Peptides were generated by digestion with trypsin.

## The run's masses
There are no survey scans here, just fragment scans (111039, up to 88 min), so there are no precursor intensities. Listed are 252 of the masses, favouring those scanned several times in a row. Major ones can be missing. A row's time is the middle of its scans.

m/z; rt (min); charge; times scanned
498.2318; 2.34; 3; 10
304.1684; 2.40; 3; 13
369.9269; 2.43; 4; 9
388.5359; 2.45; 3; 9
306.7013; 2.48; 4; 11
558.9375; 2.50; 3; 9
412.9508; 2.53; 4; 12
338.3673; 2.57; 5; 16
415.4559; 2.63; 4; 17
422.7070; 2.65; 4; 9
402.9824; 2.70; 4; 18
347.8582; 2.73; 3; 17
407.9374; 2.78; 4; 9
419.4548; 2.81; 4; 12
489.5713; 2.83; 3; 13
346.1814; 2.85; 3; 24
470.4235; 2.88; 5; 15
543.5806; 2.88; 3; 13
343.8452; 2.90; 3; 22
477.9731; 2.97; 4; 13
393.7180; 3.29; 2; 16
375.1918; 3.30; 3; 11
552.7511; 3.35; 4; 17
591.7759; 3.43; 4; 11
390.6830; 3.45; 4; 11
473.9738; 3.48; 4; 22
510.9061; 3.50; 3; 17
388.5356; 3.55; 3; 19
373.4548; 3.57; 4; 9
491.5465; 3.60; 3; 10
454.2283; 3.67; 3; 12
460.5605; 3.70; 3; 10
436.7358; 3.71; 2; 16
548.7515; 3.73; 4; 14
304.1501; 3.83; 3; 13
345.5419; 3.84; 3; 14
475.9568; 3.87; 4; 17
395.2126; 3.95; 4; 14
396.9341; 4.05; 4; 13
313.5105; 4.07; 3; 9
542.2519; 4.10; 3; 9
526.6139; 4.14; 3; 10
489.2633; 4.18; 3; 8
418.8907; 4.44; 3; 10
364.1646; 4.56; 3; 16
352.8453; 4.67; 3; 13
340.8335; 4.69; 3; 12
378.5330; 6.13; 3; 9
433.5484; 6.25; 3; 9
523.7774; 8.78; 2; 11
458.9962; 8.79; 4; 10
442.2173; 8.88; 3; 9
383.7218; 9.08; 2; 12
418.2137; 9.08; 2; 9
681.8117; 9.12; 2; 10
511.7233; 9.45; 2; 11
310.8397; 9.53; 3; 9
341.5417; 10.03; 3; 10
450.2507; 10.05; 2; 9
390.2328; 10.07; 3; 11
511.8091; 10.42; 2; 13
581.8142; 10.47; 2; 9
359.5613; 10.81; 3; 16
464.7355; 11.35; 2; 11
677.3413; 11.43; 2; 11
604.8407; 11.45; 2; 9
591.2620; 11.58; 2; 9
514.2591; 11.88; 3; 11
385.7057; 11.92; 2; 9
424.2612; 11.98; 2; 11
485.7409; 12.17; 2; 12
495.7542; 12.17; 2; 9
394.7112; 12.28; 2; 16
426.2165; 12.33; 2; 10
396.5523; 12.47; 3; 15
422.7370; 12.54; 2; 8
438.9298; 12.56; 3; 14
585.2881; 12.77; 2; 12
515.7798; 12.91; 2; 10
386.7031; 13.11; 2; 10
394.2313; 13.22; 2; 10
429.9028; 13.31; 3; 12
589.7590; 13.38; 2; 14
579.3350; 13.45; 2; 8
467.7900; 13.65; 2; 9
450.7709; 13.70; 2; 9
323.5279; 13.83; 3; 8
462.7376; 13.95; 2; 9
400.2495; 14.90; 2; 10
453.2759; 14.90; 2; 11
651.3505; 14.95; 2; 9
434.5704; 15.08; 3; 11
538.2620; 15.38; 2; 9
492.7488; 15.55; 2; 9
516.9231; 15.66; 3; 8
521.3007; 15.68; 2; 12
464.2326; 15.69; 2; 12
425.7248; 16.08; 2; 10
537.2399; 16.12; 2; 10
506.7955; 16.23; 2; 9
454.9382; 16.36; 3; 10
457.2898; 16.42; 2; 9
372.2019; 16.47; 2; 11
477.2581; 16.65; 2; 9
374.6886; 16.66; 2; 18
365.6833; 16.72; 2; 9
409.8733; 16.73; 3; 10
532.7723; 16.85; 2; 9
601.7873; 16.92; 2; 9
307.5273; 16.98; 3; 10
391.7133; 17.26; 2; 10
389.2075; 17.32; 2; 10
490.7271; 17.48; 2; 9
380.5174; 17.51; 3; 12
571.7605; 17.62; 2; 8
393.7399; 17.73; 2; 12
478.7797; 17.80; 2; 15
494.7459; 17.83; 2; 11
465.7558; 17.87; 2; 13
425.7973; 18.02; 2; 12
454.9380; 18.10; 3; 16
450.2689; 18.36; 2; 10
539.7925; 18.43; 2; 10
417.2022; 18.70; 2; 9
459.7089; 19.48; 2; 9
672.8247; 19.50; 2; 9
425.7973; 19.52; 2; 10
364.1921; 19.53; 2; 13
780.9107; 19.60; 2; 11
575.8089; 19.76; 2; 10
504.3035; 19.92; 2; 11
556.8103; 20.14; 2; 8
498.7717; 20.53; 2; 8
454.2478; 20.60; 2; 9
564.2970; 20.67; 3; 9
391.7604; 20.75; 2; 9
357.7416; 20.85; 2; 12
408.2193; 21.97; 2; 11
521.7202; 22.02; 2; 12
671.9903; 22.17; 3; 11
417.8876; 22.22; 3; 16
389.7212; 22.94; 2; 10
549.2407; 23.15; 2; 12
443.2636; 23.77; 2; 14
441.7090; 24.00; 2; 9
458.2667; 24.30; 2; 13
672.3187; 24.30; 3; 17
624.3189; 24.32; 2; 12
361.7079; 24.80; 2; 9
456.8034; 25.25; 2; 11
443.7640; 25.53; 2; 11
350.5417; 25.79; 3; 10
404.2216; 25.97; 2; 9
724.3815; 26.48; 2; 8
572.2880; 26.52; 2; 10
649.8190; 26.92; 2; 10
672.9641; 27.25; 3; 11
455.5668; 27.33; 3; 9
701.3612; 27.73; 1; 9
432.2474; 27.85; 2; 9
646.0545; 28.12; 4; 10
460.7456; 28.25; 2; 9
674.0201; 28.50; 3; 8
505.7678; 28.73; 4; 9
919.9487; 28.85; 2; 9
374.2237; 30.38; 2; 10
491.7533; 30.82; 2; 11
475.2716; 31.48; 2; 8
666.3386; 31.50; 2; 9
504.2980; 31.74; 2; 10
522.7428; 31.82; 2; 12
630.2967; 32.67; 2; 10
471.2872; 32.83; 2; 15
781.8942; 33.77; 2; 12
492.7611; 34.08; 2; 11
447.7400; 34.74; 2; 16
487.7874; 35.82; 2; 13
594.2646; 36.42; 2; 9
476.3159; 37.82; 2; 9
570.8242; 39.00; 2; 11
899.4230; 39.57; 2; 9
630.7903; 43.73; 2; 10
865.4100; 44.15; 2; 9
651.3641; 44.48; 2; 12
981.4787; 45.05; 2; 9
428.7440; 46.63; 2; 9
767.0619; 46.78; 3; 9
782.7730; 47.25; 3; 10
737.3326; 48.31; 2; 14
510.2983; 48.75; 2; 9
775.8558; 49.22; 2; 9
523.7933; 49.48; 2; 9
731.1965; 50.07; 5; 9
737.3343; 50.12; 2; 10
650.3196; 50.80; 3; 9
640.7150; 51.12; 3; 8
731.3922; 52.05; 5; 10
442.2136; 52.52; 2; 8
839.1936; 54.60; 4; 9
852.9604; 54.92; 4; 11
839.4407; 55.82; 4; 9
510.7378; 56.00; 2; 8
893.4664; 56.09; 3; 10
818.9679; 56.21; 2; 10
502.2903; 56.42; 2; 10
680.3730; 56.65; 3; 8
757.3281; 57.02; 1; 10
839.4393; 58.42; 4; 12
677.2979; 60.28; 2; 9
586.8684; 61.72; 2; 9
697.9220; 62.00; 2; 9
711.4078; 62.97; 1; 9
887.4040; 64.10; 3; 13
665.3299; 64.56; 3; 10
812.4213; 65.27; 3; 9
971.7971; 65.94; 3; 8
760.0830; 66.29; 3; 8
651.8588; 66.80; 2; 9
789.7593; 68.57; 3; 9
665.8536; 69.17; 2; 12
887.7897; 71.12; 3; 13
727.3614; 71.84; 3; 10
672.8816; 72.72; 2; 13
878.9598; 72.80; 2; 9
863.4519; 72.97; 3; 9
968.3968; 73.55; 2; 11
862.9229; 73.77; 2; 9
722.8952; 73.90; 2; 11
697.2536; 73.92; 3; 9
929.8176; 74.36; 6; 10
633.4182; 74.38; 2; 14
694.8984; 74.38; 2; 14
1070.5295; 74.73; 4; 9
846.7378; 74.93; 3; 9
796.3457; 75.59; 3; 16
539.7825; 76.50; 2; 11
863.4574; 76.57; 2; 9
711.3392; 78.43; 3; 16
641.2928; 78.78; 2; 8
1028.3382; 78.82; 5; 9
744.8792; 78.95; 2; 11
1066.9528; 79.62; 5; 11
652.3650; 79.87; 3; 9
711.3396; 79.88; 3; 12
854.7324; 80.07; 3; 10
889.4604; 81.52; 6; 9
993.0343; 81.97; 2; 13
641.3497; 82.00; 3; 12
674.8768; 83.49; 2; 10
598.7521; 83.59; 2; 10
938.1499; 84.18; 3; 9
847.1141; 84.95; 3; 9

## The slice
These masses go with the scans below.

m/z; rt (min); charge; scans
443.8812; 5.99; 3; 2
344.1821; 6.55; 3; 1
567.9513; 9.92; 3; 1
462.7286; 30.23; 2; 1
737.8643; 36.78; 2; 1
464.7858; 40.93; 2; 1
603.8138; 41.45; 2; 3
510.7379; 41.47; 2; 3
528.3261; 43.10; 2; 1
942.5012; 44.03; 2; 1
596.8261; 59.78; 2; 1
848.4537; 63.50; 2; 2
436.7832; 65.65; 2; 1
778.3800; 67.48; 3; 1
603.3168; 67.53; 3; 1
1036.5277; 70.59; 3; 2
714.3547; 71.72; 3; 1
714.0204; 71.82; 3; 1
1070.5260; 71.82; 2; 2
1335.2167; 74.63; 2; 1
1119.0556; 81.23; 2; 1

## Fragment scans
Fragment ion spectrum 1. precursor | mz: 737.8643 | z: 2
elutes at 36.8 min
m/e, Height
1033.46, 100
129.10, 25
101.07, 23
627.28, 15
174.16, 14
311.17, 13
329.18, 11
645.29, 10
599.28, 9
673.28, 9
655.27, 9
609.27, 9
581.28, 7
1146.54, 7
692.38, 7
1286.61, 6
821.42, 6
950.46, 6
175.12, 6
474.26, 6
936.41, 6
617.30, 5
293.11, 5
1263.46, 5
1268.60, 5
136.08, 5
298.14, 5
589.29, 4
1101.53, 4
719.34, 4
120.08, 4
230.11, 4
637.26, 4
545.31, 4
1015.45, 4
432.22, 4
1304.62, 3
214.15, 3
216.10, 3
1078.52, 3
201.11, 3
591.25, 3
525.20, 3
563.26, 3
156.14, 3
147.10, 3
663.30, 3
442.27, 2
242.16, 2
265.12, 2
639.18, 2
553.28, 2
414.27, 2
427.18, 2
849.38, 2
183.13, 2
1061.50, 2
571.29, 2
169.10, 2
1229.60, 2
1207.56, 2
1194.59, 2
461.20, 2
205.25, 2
Candidate: LSQIPSMEDAIDR (0.99)
Peaks accounted for:
ion	m/z
y9	1033.46
imm(Q)	101.07
b3-H2O	311.17
b3	329.18
y10	1146.54
y1	175.12
y4	474.26
y8	936.41
y5	589.29
y9-H2O	1015.45
b4	442.27
a4	414.27
y7	849.38
y5-H2O	571.29

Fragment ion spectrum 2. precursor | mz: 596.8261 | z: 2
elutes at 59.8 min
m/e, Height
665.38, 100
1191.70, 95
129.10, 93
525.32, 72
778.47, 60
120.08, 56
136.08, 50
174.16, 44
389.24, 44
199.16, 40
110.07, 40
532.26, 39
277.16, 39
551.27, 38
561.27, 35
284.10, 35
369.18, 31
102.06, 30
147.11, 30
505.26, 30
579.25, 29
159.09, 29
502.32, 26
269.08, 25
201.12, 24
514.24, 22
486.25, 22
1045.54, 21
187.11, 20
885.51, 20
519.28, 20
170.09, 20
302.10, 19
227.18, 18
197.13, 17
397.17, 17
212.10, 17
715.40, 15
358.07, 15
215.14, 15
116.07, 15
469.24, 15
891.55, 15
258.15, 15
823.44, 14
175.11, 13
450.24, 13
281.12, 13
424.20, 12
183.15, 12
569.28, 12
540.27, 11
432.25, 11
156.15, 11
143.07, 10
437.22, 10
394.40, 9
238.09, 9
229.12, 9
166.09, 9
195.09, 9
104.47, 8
Candidate: EGDLLYLLEK (0.99)
Peaks accounted for:
ion	m/z
y5	665.38
y1-H2O	129.10
y6	778.47
imm(Y)	136.08
y3	389.24
a1	102.06
y1	147.11
y4	502.32
internal YLLE	519.28
b3	302.10
b4-H2O	397.17
y7	891.55
y2-H2O	258.15

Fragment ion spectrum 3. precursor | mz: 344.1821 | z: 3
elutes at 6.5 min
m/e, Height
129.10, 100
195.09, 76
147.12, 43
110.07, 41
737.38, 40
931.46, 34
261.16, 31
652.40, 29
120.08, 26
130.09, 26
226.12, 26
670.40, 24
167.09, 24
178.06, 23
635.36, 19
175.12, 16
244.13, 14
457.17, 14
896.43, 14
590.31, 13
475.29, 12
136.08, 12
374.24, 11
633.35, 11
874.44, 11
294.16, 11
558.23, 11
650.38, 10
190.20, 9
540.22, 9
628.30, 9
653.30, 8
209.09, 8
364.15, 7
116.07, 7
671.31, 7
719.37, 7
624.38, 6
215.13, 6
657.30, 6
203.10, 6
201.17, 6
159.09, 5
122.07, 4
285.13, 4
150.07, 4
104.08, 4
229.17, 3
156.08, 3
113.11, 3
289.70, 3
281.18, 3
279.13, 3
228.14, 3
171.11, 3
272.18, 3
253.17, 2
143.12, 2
Candidate: VGHFDTLNK (0.99)
Peaks accounted for:
ion	m/z
a2	129.10
internal GH	195.09
imm(H)	110.07
y6	737.38
y8	931.46
y2	261.16
imm(F)	120.08
internal GH-CO	167.09
y5	590.31
y4	475.29
y3	374.24
y7	874.44
b3	294.16
internal FDT	364.15
y6-H2O	719.37
b6	657.30
internal HF	285.13

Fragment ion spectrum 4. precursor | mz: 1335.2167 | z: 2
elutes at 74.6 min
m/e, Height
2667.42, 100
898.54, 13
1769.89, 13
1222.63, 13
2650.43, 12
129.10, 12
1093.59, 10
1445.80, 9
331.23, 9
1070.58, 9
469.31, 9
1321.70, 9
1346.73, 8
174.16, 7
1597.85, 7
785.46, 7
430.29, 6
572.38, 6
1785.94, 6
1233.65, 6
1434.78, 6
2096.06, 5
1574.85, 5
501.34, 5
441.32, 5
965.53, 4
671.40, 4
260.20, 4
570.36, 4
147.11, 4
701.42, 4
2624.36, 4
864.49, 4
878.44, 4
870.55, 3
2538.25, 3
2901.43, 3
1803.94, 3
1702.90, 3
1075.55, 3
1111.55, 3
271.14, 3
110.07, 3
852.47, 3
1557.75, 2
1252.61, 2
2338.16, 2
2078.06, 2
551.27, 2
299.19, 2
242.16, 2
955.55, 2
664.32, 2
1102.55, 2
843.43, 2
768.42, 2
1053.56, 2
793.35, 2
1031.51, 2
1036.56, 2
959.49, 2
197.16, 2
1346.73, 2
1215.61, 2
Candidate: KVAGITTNIGDYLVEGATYEAAVALK selected as M+2 (0.99)
Peaks accounted for:
ion	m/z
p	2667.42
b9	898.54
y17	1769.89
y12	1222.63
y1-H2O	129.10
y11	1093.59
b14	1445.80
y3	331.23
b11	1070.58
b5	469.31
y13	1321.70
b13	1346.73
y15	1597.85
b8	785.46
y6	572.38
b18-H2O	1785.94
b12	1233.65
y14	1434.78
b20	2096.06
b15	1574.85
y5	501.34
a5	441.32
y9	965.53
b7	671.40
y2	260.20
b6	570.36
y1	147.11
y7	701.42
y8	864.49
b18	1803.94
b17	1702.90
b21-NH3^2+	1075.55
b20-H2O	2078.06
b10	955.55
b17-NH3^2+	843.43
b8-NH3	768.42
b11-NH3	1053.56
y10	1036.56

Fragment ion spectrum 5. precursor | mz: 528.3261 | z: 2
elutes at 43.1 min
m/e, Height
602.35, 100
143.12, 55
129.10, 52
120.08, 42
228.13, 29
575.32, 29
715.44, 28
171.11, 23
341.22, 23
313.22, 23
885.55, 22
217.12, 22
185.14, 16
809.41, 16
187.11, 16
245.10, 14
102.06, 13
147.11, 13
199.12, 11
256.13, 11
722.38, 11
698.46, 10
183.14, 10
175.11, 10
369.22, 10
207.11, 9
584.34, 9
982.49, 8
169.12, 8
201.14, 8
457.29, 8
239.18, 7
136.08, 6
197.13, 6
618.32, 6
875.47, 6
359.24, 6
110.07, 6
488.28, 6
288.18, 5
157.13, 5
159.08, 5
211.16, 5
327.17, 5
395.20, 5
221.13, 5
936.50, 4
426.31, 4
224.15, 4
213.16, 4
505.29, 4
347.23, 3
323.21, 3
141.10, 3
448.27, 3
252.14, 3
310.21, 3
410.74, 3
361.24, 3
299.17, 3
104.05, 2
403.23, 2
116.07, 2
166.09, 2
Candidate: GLGLIPGTLSK (0.99)
Peaks accounted for:
ion	m/z
y6	602.35
a2	143.12
b3	228.13
y7	715.44
b2	171.11
b4	341.22
a4	313.22
y9	885.55
y2-NH3	217.12
y1	147.11
internal PGT	256.13
internal IPGT	369.22
y6-H2O	584.34
y5	505.29
y3	347.23
b4-H2O	323.21
y4	448.27

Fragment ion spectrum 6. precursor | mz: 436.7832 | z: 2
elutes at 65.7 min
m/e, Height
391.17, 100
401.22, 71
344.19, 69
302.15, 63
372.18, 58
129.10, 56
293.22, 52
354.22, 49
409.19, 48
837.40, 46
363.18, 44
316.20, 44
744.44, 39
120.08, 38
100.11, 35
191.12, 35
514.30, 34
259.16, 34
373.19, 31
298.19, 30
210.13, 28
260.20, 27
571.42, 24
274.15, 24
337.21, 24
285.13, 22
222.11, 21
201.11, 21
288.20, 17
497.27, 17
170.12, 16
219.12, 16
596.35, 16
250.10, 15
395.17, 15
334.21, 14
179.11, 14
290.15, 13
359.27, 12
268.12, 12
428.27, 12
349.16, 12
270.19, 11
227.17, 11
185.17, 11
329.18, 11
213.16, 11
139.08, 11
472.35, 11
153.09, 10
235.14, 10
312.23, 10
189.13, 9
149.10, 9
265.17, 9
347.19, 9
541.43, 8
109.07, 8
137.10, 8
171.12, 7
Candidate: (+26)-FQVLVLK (0.45) or (+26)-FQVIVLK (0.45)
The I/L forms fit the peaks equally well.
Peaks accounted for, assuming the first:
ion	m/z
b3	401.22
b2	302.15
y1-H2O	129.10
imm(F)	120.08
b4	514.30
y2	260.20
y5	571.42
a2	274.15
b4-NH3	497.27
b5-NH3	596.35
y3	359.27
p-NH3^2+	428.27
y4	472.35
internal VLV	312.23

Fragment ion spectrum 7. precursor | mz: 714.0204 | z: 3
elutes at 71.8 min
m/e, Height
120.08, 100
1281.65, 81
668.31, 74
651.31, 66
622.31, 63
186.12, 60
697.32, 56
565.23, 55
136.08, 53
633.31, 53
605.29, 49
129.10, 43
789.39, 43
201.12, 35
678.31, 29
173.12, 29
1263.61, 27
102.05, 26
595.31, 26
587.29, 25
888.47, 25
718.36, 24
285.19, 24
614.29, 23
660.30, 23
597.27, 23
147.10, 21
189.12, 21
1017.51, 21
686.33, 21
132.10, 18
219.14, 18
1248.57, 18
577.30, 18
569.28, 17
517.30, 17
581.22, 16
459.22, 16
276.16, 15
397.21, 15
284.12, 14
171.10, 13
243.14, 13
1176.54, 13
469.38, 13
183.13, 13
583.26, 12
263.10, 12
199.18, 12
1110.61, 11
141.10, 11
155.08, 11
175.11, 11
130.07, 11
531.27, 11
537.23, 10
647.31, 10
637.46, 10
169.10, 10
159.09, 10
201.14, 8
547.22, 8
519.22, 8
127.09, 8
Candidate: FDLATQYGNLEVALEEAEK (0.90)
Peaks accounted for:
ion	m/z
imm(F)	120.08
imm(Y)	136.08
y7	789.39
imm(E)	102.05
y8	888.47
y6	718.36
y9	1017.51
y2	276.16
b2	263.10

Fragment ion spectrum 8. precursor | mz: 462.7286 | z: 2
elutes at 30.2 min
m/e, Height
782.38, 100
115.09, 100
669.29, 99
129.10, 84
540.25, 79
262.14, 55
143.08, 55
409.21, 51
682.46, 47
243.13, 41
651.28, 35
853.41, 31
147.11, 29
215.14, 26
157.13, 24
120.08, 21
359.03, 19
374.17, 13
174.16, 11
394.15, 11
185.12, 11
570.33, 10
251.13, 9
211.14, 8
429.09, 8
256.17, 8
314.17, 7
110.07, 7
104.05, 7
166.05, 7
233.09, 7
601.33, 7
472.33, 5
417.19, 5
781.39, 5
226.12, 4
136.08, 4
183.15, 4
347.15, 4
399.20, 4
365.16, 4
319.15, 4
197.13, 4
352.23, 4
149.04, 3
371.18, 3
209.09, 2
Candidate: AALEMFDK (0.99)
Peaks accounted for:
ion	m/z
y6	782.38
a2	115.09
y5	669.29
y1-H2O	129.10
y4	540.25
y2	262.14
b2	143.08
y3	409.21
internal LE	243.13
y5-H2O	651.28
y7	853.41
y1	147.11
internal LE-CO	215.14
imm(F)	120.08
internal LEM	374.17
internal MFD	394.15
b3	256.17
internal ALE	314.17
imm(M)	104.05

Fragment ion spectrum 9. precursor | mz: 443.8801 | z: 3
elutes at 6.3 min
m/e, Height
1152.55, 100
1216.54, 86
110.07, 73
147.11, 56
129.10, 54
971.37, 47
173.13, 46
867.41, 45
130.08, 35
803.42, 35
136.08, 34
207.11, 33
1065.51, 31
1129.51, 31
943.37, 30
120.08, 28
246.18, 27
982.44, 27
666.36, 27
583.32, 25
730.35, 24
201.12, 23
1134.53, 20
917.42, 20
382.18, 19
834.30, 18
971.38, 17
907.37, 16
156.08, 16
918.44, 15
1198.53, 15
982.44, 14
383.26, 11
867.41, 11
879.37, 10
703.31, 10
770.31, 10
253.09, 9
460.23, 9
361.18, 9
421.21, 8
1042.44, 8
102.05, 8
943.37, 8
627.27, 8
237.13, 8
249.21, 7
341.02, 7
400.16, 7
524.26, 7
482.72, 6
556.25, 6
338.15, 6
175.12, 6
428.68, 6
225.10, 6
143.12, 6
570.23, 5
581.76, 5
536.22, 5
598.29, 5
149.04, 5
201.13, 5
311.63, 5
Candidate: LSFDHM(ox)AEHVK (0.99)
Peaks accounted for:
ion	m/z
y10-CH4SO	1152.55
y10	1216.54
imm(H)	110.07
y1	147.11
y1-H2O	129.10
a2	173.13
y7-CH4SO	803.42
y9-CH4SO	1065.51
y9	1129.51
imm(F)	120.08
y2	246.18
y8	982.44
y6-CH4SO	666.36
y5	583.32
y6	730.35
b2	201.12
y8-CH4SO	918.44
y10-H2O	1198.53
y7	867.41
imm(E)	102.05
internal FDH	400.16
y8-H2O^2+	482.72
y9-H2O^2+	556.25
internal AEH	338.15

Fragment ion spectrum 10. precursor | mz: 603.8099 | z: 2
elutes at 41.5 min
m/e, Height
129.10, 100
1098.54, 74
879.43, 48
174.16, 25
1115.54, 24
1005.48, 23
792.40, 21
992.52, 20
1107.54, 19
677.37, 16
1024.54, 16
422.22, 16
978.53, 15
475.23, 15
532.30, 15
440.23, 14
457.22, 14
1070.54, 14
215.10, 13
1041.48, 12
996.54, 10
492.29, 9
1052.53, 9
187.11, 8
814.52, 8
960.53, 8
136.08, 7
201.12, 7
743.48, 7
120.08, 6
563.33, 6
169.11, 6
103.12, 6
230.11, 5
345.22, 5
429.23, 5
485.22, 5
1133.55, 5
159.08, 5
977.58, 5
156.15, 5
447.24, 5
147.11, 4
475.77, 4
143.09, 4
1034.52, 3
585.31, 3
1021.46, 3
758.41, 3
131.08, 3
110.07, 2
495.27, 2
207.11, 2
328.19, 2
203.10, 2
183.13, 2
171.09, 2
Candidate: VDLSDNAFGLR (0.99)
Peaks accounted for:
ion	m/z
y8	879.43
y7	792.40
y9	992.52
y10	1107.54
y6	677.37
y8^2+	440.23
b2	215.10
y4	492.29
a2	187.11
imm(F)	120.08
y5	563.33
y3	345.22
b3	328.19

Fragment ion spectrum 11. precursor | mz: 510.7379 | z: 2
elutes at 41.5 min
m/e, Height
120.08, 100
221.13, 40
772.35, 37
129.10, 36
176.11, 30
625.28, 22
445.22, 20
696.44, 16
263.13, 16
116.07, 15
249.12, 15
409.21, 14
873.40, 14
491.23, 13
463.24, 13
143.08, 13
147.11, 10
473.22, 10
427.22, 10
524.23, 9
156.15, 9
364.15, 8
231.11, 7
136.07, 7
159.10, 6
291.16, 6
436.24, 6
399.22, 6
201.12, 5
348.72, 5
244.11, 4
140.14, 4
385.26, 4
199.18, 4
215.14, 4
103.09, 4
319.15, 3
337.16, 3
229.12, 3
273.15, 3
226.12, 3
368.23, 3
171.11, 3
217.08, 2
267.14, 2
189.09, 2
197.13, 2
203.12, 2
Candidate: FTFTDFDK (0.99)
Peaks accounted for:
ion	m/z
imm(F)	120.08
a2	221.13
y6	772.35
y1-H2O	129.10
y5	625.28
b2	249.12
y3	409.21
y7	873.40
y1	147.11
y4	524.23
internal FTD	364.15
b2-H2O	231.11
internal TD	217.08
internal TD-CO	189.09

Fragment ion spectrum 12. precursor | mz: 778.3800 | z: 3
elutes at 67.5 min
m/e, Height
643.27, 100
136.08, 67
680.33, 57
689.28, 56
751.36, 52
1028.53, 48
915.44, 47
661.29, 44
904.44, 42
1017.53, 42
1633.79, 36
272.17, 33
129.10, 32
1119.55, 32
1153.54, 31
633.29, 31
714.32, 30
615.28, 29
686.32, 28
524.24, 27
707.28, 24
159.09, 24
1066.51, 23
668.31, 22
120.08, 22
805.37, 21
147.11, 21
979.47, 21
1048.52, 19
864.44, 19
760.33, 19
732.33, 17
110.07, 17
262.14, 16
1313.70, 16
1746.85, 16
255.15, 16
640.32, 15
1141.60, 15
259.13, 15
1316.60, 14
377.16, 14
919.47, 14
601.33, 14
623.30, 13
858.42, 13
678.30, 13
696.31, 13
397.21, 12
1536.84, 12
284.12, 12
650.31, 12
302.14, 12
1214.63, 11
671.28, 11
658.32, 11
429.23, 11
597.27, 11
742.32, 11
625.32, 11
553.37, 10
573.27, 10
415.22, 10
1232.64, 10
Candidate: AKFDVDEVLYSSDLAGVFDDK (0.99)
Peaks accounted for:
ion	m/z
imm(Y)	136.08
y6	680.33
y7	751.36
b8	904.44
b9	1017.53
y11	1153.54
y4	524.24
y10	1066.51
imm(F)	120.08
b7	805.37
y9	979.47
y8	864.44
y2	262.14
y12	1316.60
y5	623.30
b6-H2O	658.32
Looks chimeric with: VDSIIIGGGMAFTFK, 2+, precursor 778.41. Ions: b3 302.14, y8 858.42, y9 915.44, y10 1028.53

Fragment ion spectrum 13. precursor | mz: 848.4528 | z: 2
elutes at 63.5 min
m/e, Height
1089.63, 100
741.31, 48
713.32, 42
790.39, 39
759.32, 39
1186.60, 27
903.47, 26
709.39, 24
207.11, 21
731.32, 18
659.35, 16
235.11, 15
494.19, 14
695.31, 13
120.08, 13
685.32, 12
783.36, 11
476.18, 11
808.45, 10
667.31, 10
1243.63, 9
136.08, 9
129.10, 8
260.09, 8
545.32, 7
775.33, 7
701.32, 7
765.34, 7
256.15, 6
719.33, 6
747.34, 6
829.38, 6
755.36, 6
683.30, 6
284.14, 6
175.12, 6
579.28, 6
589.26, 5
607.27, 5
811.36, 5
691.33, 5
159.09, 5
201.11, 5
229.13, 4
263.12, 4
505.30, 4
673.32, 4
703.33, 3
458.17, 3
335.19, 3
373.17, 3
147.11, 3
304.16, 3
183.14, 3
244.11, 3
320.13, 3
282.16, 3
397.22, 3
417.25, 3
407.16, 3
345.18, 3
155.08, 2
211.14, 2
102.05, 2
Candidate: SFSGDIPLAVGFGISTK (0.99)
Peaks accounted for:
ion	m/z
y11	1089.63
y7	709.39
a2	207.11
b2	235.11
b5	494.19
imm(F)	120.08
b5-H2O	476.18
y8	808.45
y1-H2O	129.10
internal SGD	260.09
y11^2+	545.32
a6	579.28
b6-H2O	589.26
b6	607.27
y5	505.30
y3	335.19
y1	147.11
internal FSGD	407.16

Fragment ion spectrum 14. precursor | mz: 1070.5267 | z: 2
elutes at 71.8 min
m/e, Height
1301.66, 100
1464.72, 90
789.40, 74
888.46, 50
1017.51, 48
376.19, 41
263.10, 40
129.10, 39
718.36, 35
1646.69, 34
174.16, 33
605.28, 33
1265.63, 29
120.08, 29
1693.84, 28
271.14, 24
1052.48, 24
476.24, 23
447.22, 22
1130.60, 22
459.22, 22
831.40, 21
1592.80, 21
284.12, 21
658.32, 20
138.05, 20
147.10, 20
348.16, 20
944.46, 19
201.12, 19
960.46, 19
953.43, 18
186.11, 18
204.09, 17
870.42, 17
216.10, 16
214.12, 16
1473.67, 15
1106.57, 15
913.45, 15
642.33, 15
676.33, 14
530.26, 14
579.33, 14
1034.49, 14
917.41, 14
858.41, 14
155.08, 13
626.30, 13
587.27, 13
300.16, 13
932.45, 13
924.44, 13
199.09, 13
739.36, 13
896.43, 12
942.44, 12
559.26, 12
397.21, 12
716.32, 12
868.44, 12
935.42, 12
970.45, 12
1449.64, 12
The same neutral mass as scan 7, at another charge and at about the same time. Shared peaks include scan 7's b2, y6, y7, y8 and y9.
Candidate: FDLATQYGNLEVALEEAEK (0.99)
Peaks accounted for:
ion	m/z
y12	1301.66
y13	1464.72
y7	789.40
y8	888.46
y9	1017.51
b3	376.19
b2	263.10
y6	718.36
y5	605.28
imm(F)	120.08
y15	1693.84
y4	476.24
b4	447.22
y10	1130.60
y14	1592.80
b6-H2O	658.32
y12-H2O^2+	642.33
b6	676.33
b5-H2O	530.26
y5-H2O	587.27
internal DLA	300.16
b8	896.43

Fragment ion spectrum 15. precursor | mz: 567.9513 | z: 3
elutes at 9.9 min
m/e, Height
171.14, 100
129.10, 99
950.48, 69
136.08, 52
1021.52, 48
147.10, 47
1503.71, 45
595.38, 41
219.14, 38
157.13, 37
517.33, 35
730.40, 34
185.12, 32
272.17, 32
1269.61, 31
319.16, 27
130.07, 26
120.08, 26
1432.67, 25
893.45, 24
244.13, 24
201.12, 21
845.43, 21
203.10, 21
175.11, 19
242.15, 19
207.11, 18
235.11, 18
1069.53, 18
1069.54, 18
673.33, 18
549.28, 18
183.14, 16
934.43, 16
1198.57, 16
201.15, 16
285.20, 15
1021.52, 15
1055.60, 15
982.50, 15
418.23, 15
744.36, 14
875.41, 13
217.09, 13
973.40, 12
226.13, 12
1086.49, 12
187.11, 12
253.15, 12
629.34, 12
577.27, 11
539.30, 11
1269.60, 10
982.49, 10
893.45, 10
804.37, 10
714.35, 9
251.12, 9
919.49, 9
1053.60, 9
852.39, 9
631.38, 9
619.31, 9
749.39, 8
Candidate: VVAYAESHDQALVGDK (0.99)
Peaks accounted for:
ion	m/z
imm(Y)	136.08
y14	1503.71
y3	319.16
y13	1432.67
y8	845.43
y10	1069.53
y11	1198.57
y9	982.50
y4	418.23
b11-H2O^2+	577.27
y12	1269.60

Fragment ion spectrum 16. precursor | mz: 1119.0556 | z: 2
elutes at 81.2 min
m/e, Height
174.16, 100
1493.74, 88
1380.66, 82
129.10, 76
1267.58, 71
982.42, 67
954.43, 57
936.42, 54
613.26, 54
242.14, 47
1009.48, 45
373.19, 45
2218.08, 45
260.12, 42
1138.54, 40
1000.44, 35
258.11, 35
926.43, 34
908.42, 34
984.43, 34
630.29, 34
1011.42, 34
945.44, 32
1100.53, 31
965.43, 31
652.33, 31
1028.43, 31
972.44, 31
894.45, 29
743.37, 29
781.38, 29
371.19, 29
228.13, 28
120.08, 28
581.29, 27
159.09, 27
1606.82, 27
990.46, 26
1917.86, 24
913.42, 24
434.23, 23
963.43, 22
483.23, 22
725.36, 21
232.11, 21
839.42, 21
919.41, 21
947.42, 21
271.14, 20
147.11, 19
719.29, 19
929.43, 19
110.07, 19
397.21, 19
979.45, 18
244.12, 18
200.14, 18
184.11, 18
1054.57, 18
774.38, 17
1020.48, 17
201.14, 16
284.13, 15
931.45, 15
Candidate: QMIQEIIIEEDLEAFEASK selected as M+1 (0.99)
Peaks accounted for:
ion	m/z
y13	1493.74
y12	1380.66
y1-H2O	129.10
y11	1267.58
b5-NH3	613.26
y9	1009.48
b3	373.19
y10	1138.54
b5	630.29
y6	652.33
y8	894.45
b6	743.37
y7	781.38
internal IQE	371.19
imm(F)	120.08
y5	581.29
y14	1606.82
y4	434.23
b4-H2O	483.23
b6-H2O	725.36
a2	232.11
b7-NH3	839.42
y1	147.11

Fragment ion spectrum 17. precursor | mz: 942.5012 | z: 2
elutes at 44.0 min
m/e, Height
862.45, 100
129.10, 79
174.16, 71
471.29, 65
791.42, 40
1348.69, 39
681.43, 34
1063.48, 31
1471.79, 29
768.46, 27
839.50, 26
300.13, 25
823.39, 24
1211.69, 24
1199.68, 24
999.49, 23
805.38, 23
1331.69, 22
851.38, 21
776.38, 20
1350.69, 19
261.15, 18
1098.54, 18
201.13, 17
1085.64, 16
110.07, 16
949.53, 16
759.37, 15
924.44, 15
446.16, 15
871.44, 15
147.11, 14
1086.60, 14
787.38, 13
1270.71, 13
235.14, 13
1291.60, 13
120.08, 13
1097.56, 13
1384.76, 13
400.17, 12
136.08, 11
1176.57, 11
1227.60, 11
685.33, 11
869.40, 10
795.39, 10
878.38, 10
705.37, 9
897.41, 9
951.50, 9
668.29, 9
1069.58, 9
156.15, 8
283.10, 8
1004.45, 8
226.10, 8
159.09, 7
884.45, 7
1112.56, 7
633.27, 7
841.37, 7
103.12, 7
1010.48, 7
Candidate: GNQLSNANFVASPLPINK (0.99)
Peaks accounted for:
ion	m/z
y1-H2O	129.10
y4	471.29
y6	681.43
y14	1471.79
y7	768.46
y8	839.50
b3	300.13
y11	1199.68
y2	261.15
b11-H2O	1098.54
y10	1085.64
y12	1270.71
imm(F)	120.08
y13	1384.76
b7	685.33
b7-NH3	668.29
b3-NH3	283.10

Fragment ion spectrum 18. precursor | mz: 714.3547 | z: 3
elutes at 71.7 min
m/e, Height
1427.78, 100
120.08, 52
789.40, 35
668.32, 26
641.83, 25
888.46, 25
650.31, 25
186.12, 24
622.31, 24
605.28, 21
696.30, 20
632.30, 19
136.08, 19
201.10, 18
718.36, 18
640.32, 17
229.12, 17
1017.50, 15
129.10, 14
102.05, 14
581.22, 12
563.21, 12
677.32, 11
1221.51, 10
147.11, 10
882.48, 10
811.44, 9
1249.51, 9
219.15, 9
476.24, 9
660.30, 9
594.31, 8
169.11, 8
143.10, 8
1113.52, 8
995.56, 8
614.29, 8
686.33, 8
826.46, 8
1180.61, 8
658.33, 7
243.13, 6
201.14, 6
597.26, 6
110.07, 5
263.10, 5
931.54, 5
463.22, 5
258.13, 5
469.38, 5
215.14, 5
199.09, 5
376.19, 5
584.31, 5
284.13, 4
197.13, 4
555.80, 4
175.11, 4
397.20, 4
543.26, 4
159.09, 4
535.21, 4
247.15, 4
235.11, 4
Candidate: FDLATQYGNLEVALEEAEK selected as M+1 (0.98)
Peaks accounted for:
ion	m/z
imm(F)	120.08
y7	789.40
y8	888.46
y5	605.28
imm(Y)	136.08
y6	718.36
y9	1017.50
y1-H2O	129.10
imm(E)	102.05
y1	147.11
y4	476.24
b2	263.10
b3	376.19
a2	235.11

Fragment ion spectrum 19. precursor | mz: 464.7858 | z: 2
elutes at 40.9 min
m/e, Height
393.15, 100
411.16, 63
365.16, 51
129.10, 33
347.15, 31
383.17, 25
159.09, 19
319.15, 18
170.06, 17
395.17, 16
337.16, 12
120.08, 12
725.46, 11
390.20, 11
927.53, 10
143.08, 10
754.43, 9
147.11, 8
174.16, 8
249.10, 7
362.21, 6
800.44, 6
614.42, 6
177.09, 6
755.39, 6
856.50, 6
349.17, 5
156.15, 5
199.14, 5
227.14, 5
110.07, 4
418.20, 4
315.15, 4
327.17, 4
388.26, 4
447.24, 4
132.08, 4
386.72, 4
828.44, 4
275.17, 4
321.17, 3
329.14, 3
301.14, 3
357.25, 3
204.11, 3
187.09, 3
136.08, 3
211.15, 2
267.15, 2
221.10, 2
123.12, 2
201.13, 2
Candidate: WQILLQK (0.90)
Peaks accounted for:
ion	m/z
y1-H2O	129.10
imm(W)	159.09
y6-NH3	725.46
y1	147.11
y5	614.42
y3	388.26
y2	275.17

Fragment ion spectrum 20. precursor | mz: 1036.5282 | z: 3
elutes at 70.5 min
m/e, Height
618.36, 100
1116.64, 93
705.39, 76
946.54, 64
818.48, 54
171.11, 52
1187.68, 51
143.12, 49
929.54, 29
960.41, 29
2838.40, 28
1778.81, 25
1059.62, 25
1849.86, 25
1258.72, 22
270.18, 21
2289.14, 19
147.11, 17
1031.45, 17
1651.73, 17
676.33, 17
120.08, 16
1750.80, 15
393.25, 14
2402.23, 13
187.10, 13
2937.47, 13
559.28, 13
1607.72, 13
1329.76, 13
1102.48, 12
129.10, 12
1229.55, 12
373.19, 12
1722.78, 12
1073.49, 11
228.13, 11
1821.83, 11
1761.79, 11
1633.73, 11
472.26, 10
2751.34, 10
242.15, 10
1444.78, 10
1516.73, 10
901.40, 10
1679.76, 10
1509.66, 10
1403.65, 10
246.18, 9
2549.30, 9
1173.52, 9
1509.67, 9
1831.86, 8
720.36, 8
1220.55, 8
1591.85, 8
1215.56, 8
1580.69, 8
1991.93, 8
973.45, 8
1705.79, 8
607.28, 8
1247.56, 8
Candidate: AVVSSDFLGDTHSSIFDAAAGIQLSPQFVK (0.99)
Peaks accounted for:
ion	m/z
y5	618.36
y10	1116.64
y6	705.39
y8	946.54
y7	818.48
b2	171.11
y11	1187.68
a2	143.12
y27	2838.40
b17	1778.81
y9	1059.62
b18	1849.86
y12	1258.72
b3	270.18
y22	2289.14
y1	147.11
imm(F)	120.08
y3	393.25
y23	2402.23
y28	2937.47
b6	559.28
y13	1329.76
internal PQF	373.19
internal PQFV	472.26
internal IQ	242.15
y14	1444.78
b15	1516.73
b14	1403.65
y2	246.18
y24	2549.30
b18-H2O	1831.86
y15	1591.85
b20	1991.93

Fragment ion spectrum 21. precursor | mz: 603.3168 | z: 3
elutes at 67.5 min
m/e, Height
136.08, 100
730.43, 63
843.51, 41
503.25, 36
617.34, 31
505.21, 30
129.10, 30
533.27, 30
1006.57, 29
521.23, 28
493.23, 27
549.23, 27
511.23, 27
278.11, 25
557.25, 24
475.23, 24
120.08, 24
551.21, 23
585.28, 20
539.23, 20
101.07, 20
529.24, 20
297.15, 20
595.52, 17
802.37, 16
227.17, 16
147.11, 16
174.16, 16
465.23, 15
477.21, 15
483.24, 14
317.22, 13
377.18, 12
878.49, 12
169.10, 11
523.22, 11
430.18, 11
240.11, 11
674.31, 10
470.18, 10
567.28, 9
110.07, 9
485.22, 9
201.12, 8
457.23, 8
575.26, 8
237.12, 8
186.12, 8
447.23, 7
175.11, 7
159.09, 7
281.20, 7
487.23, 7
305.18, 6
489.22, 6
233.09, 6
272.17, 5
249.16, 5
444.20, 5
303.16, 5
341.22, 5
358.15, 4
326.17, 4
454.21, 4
Candidate: YNVEPAQYLINWGLK (0.99)
Peaks accounted for:
ion	m/z
imm(Y)	136.08
y6	730.43
y7	843.51
y5	617.34
y8	1006.57
b2	278.11
imm(Q)	101.07
internal PAQ	297.15
b7	802.37
y3	317.22
b3	377.18
b6	674.31
imm(W)	159.09
internal LIN	341.22
internal NWG	358.15
internal VEP	326.17

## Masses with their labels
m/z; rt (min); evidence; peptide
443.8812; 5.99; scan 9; LSFDHM(ox)AEHVK
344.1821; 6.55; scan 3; VGHFDTLNK
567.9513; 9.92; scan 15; VVAYAESHDQALVGDK
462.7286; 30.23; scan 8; AALEMFDK
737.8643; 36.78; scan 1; LSQIPSMEDAIDR
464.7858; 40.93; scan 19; WQILLQK
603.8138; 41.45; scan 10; VDLSDNAFGLR
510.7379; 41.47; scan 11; FTFTDFDK
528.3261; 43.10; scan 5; GLGLIPGTLSK
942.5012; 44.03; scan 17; GNQLSNANFVASPLPINK
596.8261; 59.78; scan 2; EGDLLYLLEK
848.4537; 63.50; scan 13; SFSGDIPLAVGFGISTK
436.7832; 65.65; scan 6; (+26)-FQVLVLK (I or L uncertain)
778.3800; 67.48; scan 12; AKFDVDEVLYSSDLAGVFDDK
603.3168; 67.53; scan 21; YNVEPAQYLINWGLK
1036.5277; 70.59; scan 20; AVVSSDFLGDTHSSIFDAAAGIQLSPQFVK
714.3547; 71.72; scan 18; FDLATQYGNLEVALEEAEK selected as M+1
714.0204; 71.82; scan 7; FDLATQYGNLEVALEEAEK
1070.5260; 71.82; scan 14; FDLATQYGNLEVALEEAEK
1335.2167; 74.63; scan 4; KVAGITTNIGDYLVEGATYEAAVALK selected as M+2
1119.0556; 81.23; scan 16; QMIQEIIIEEDLEAFEASK selected as M+1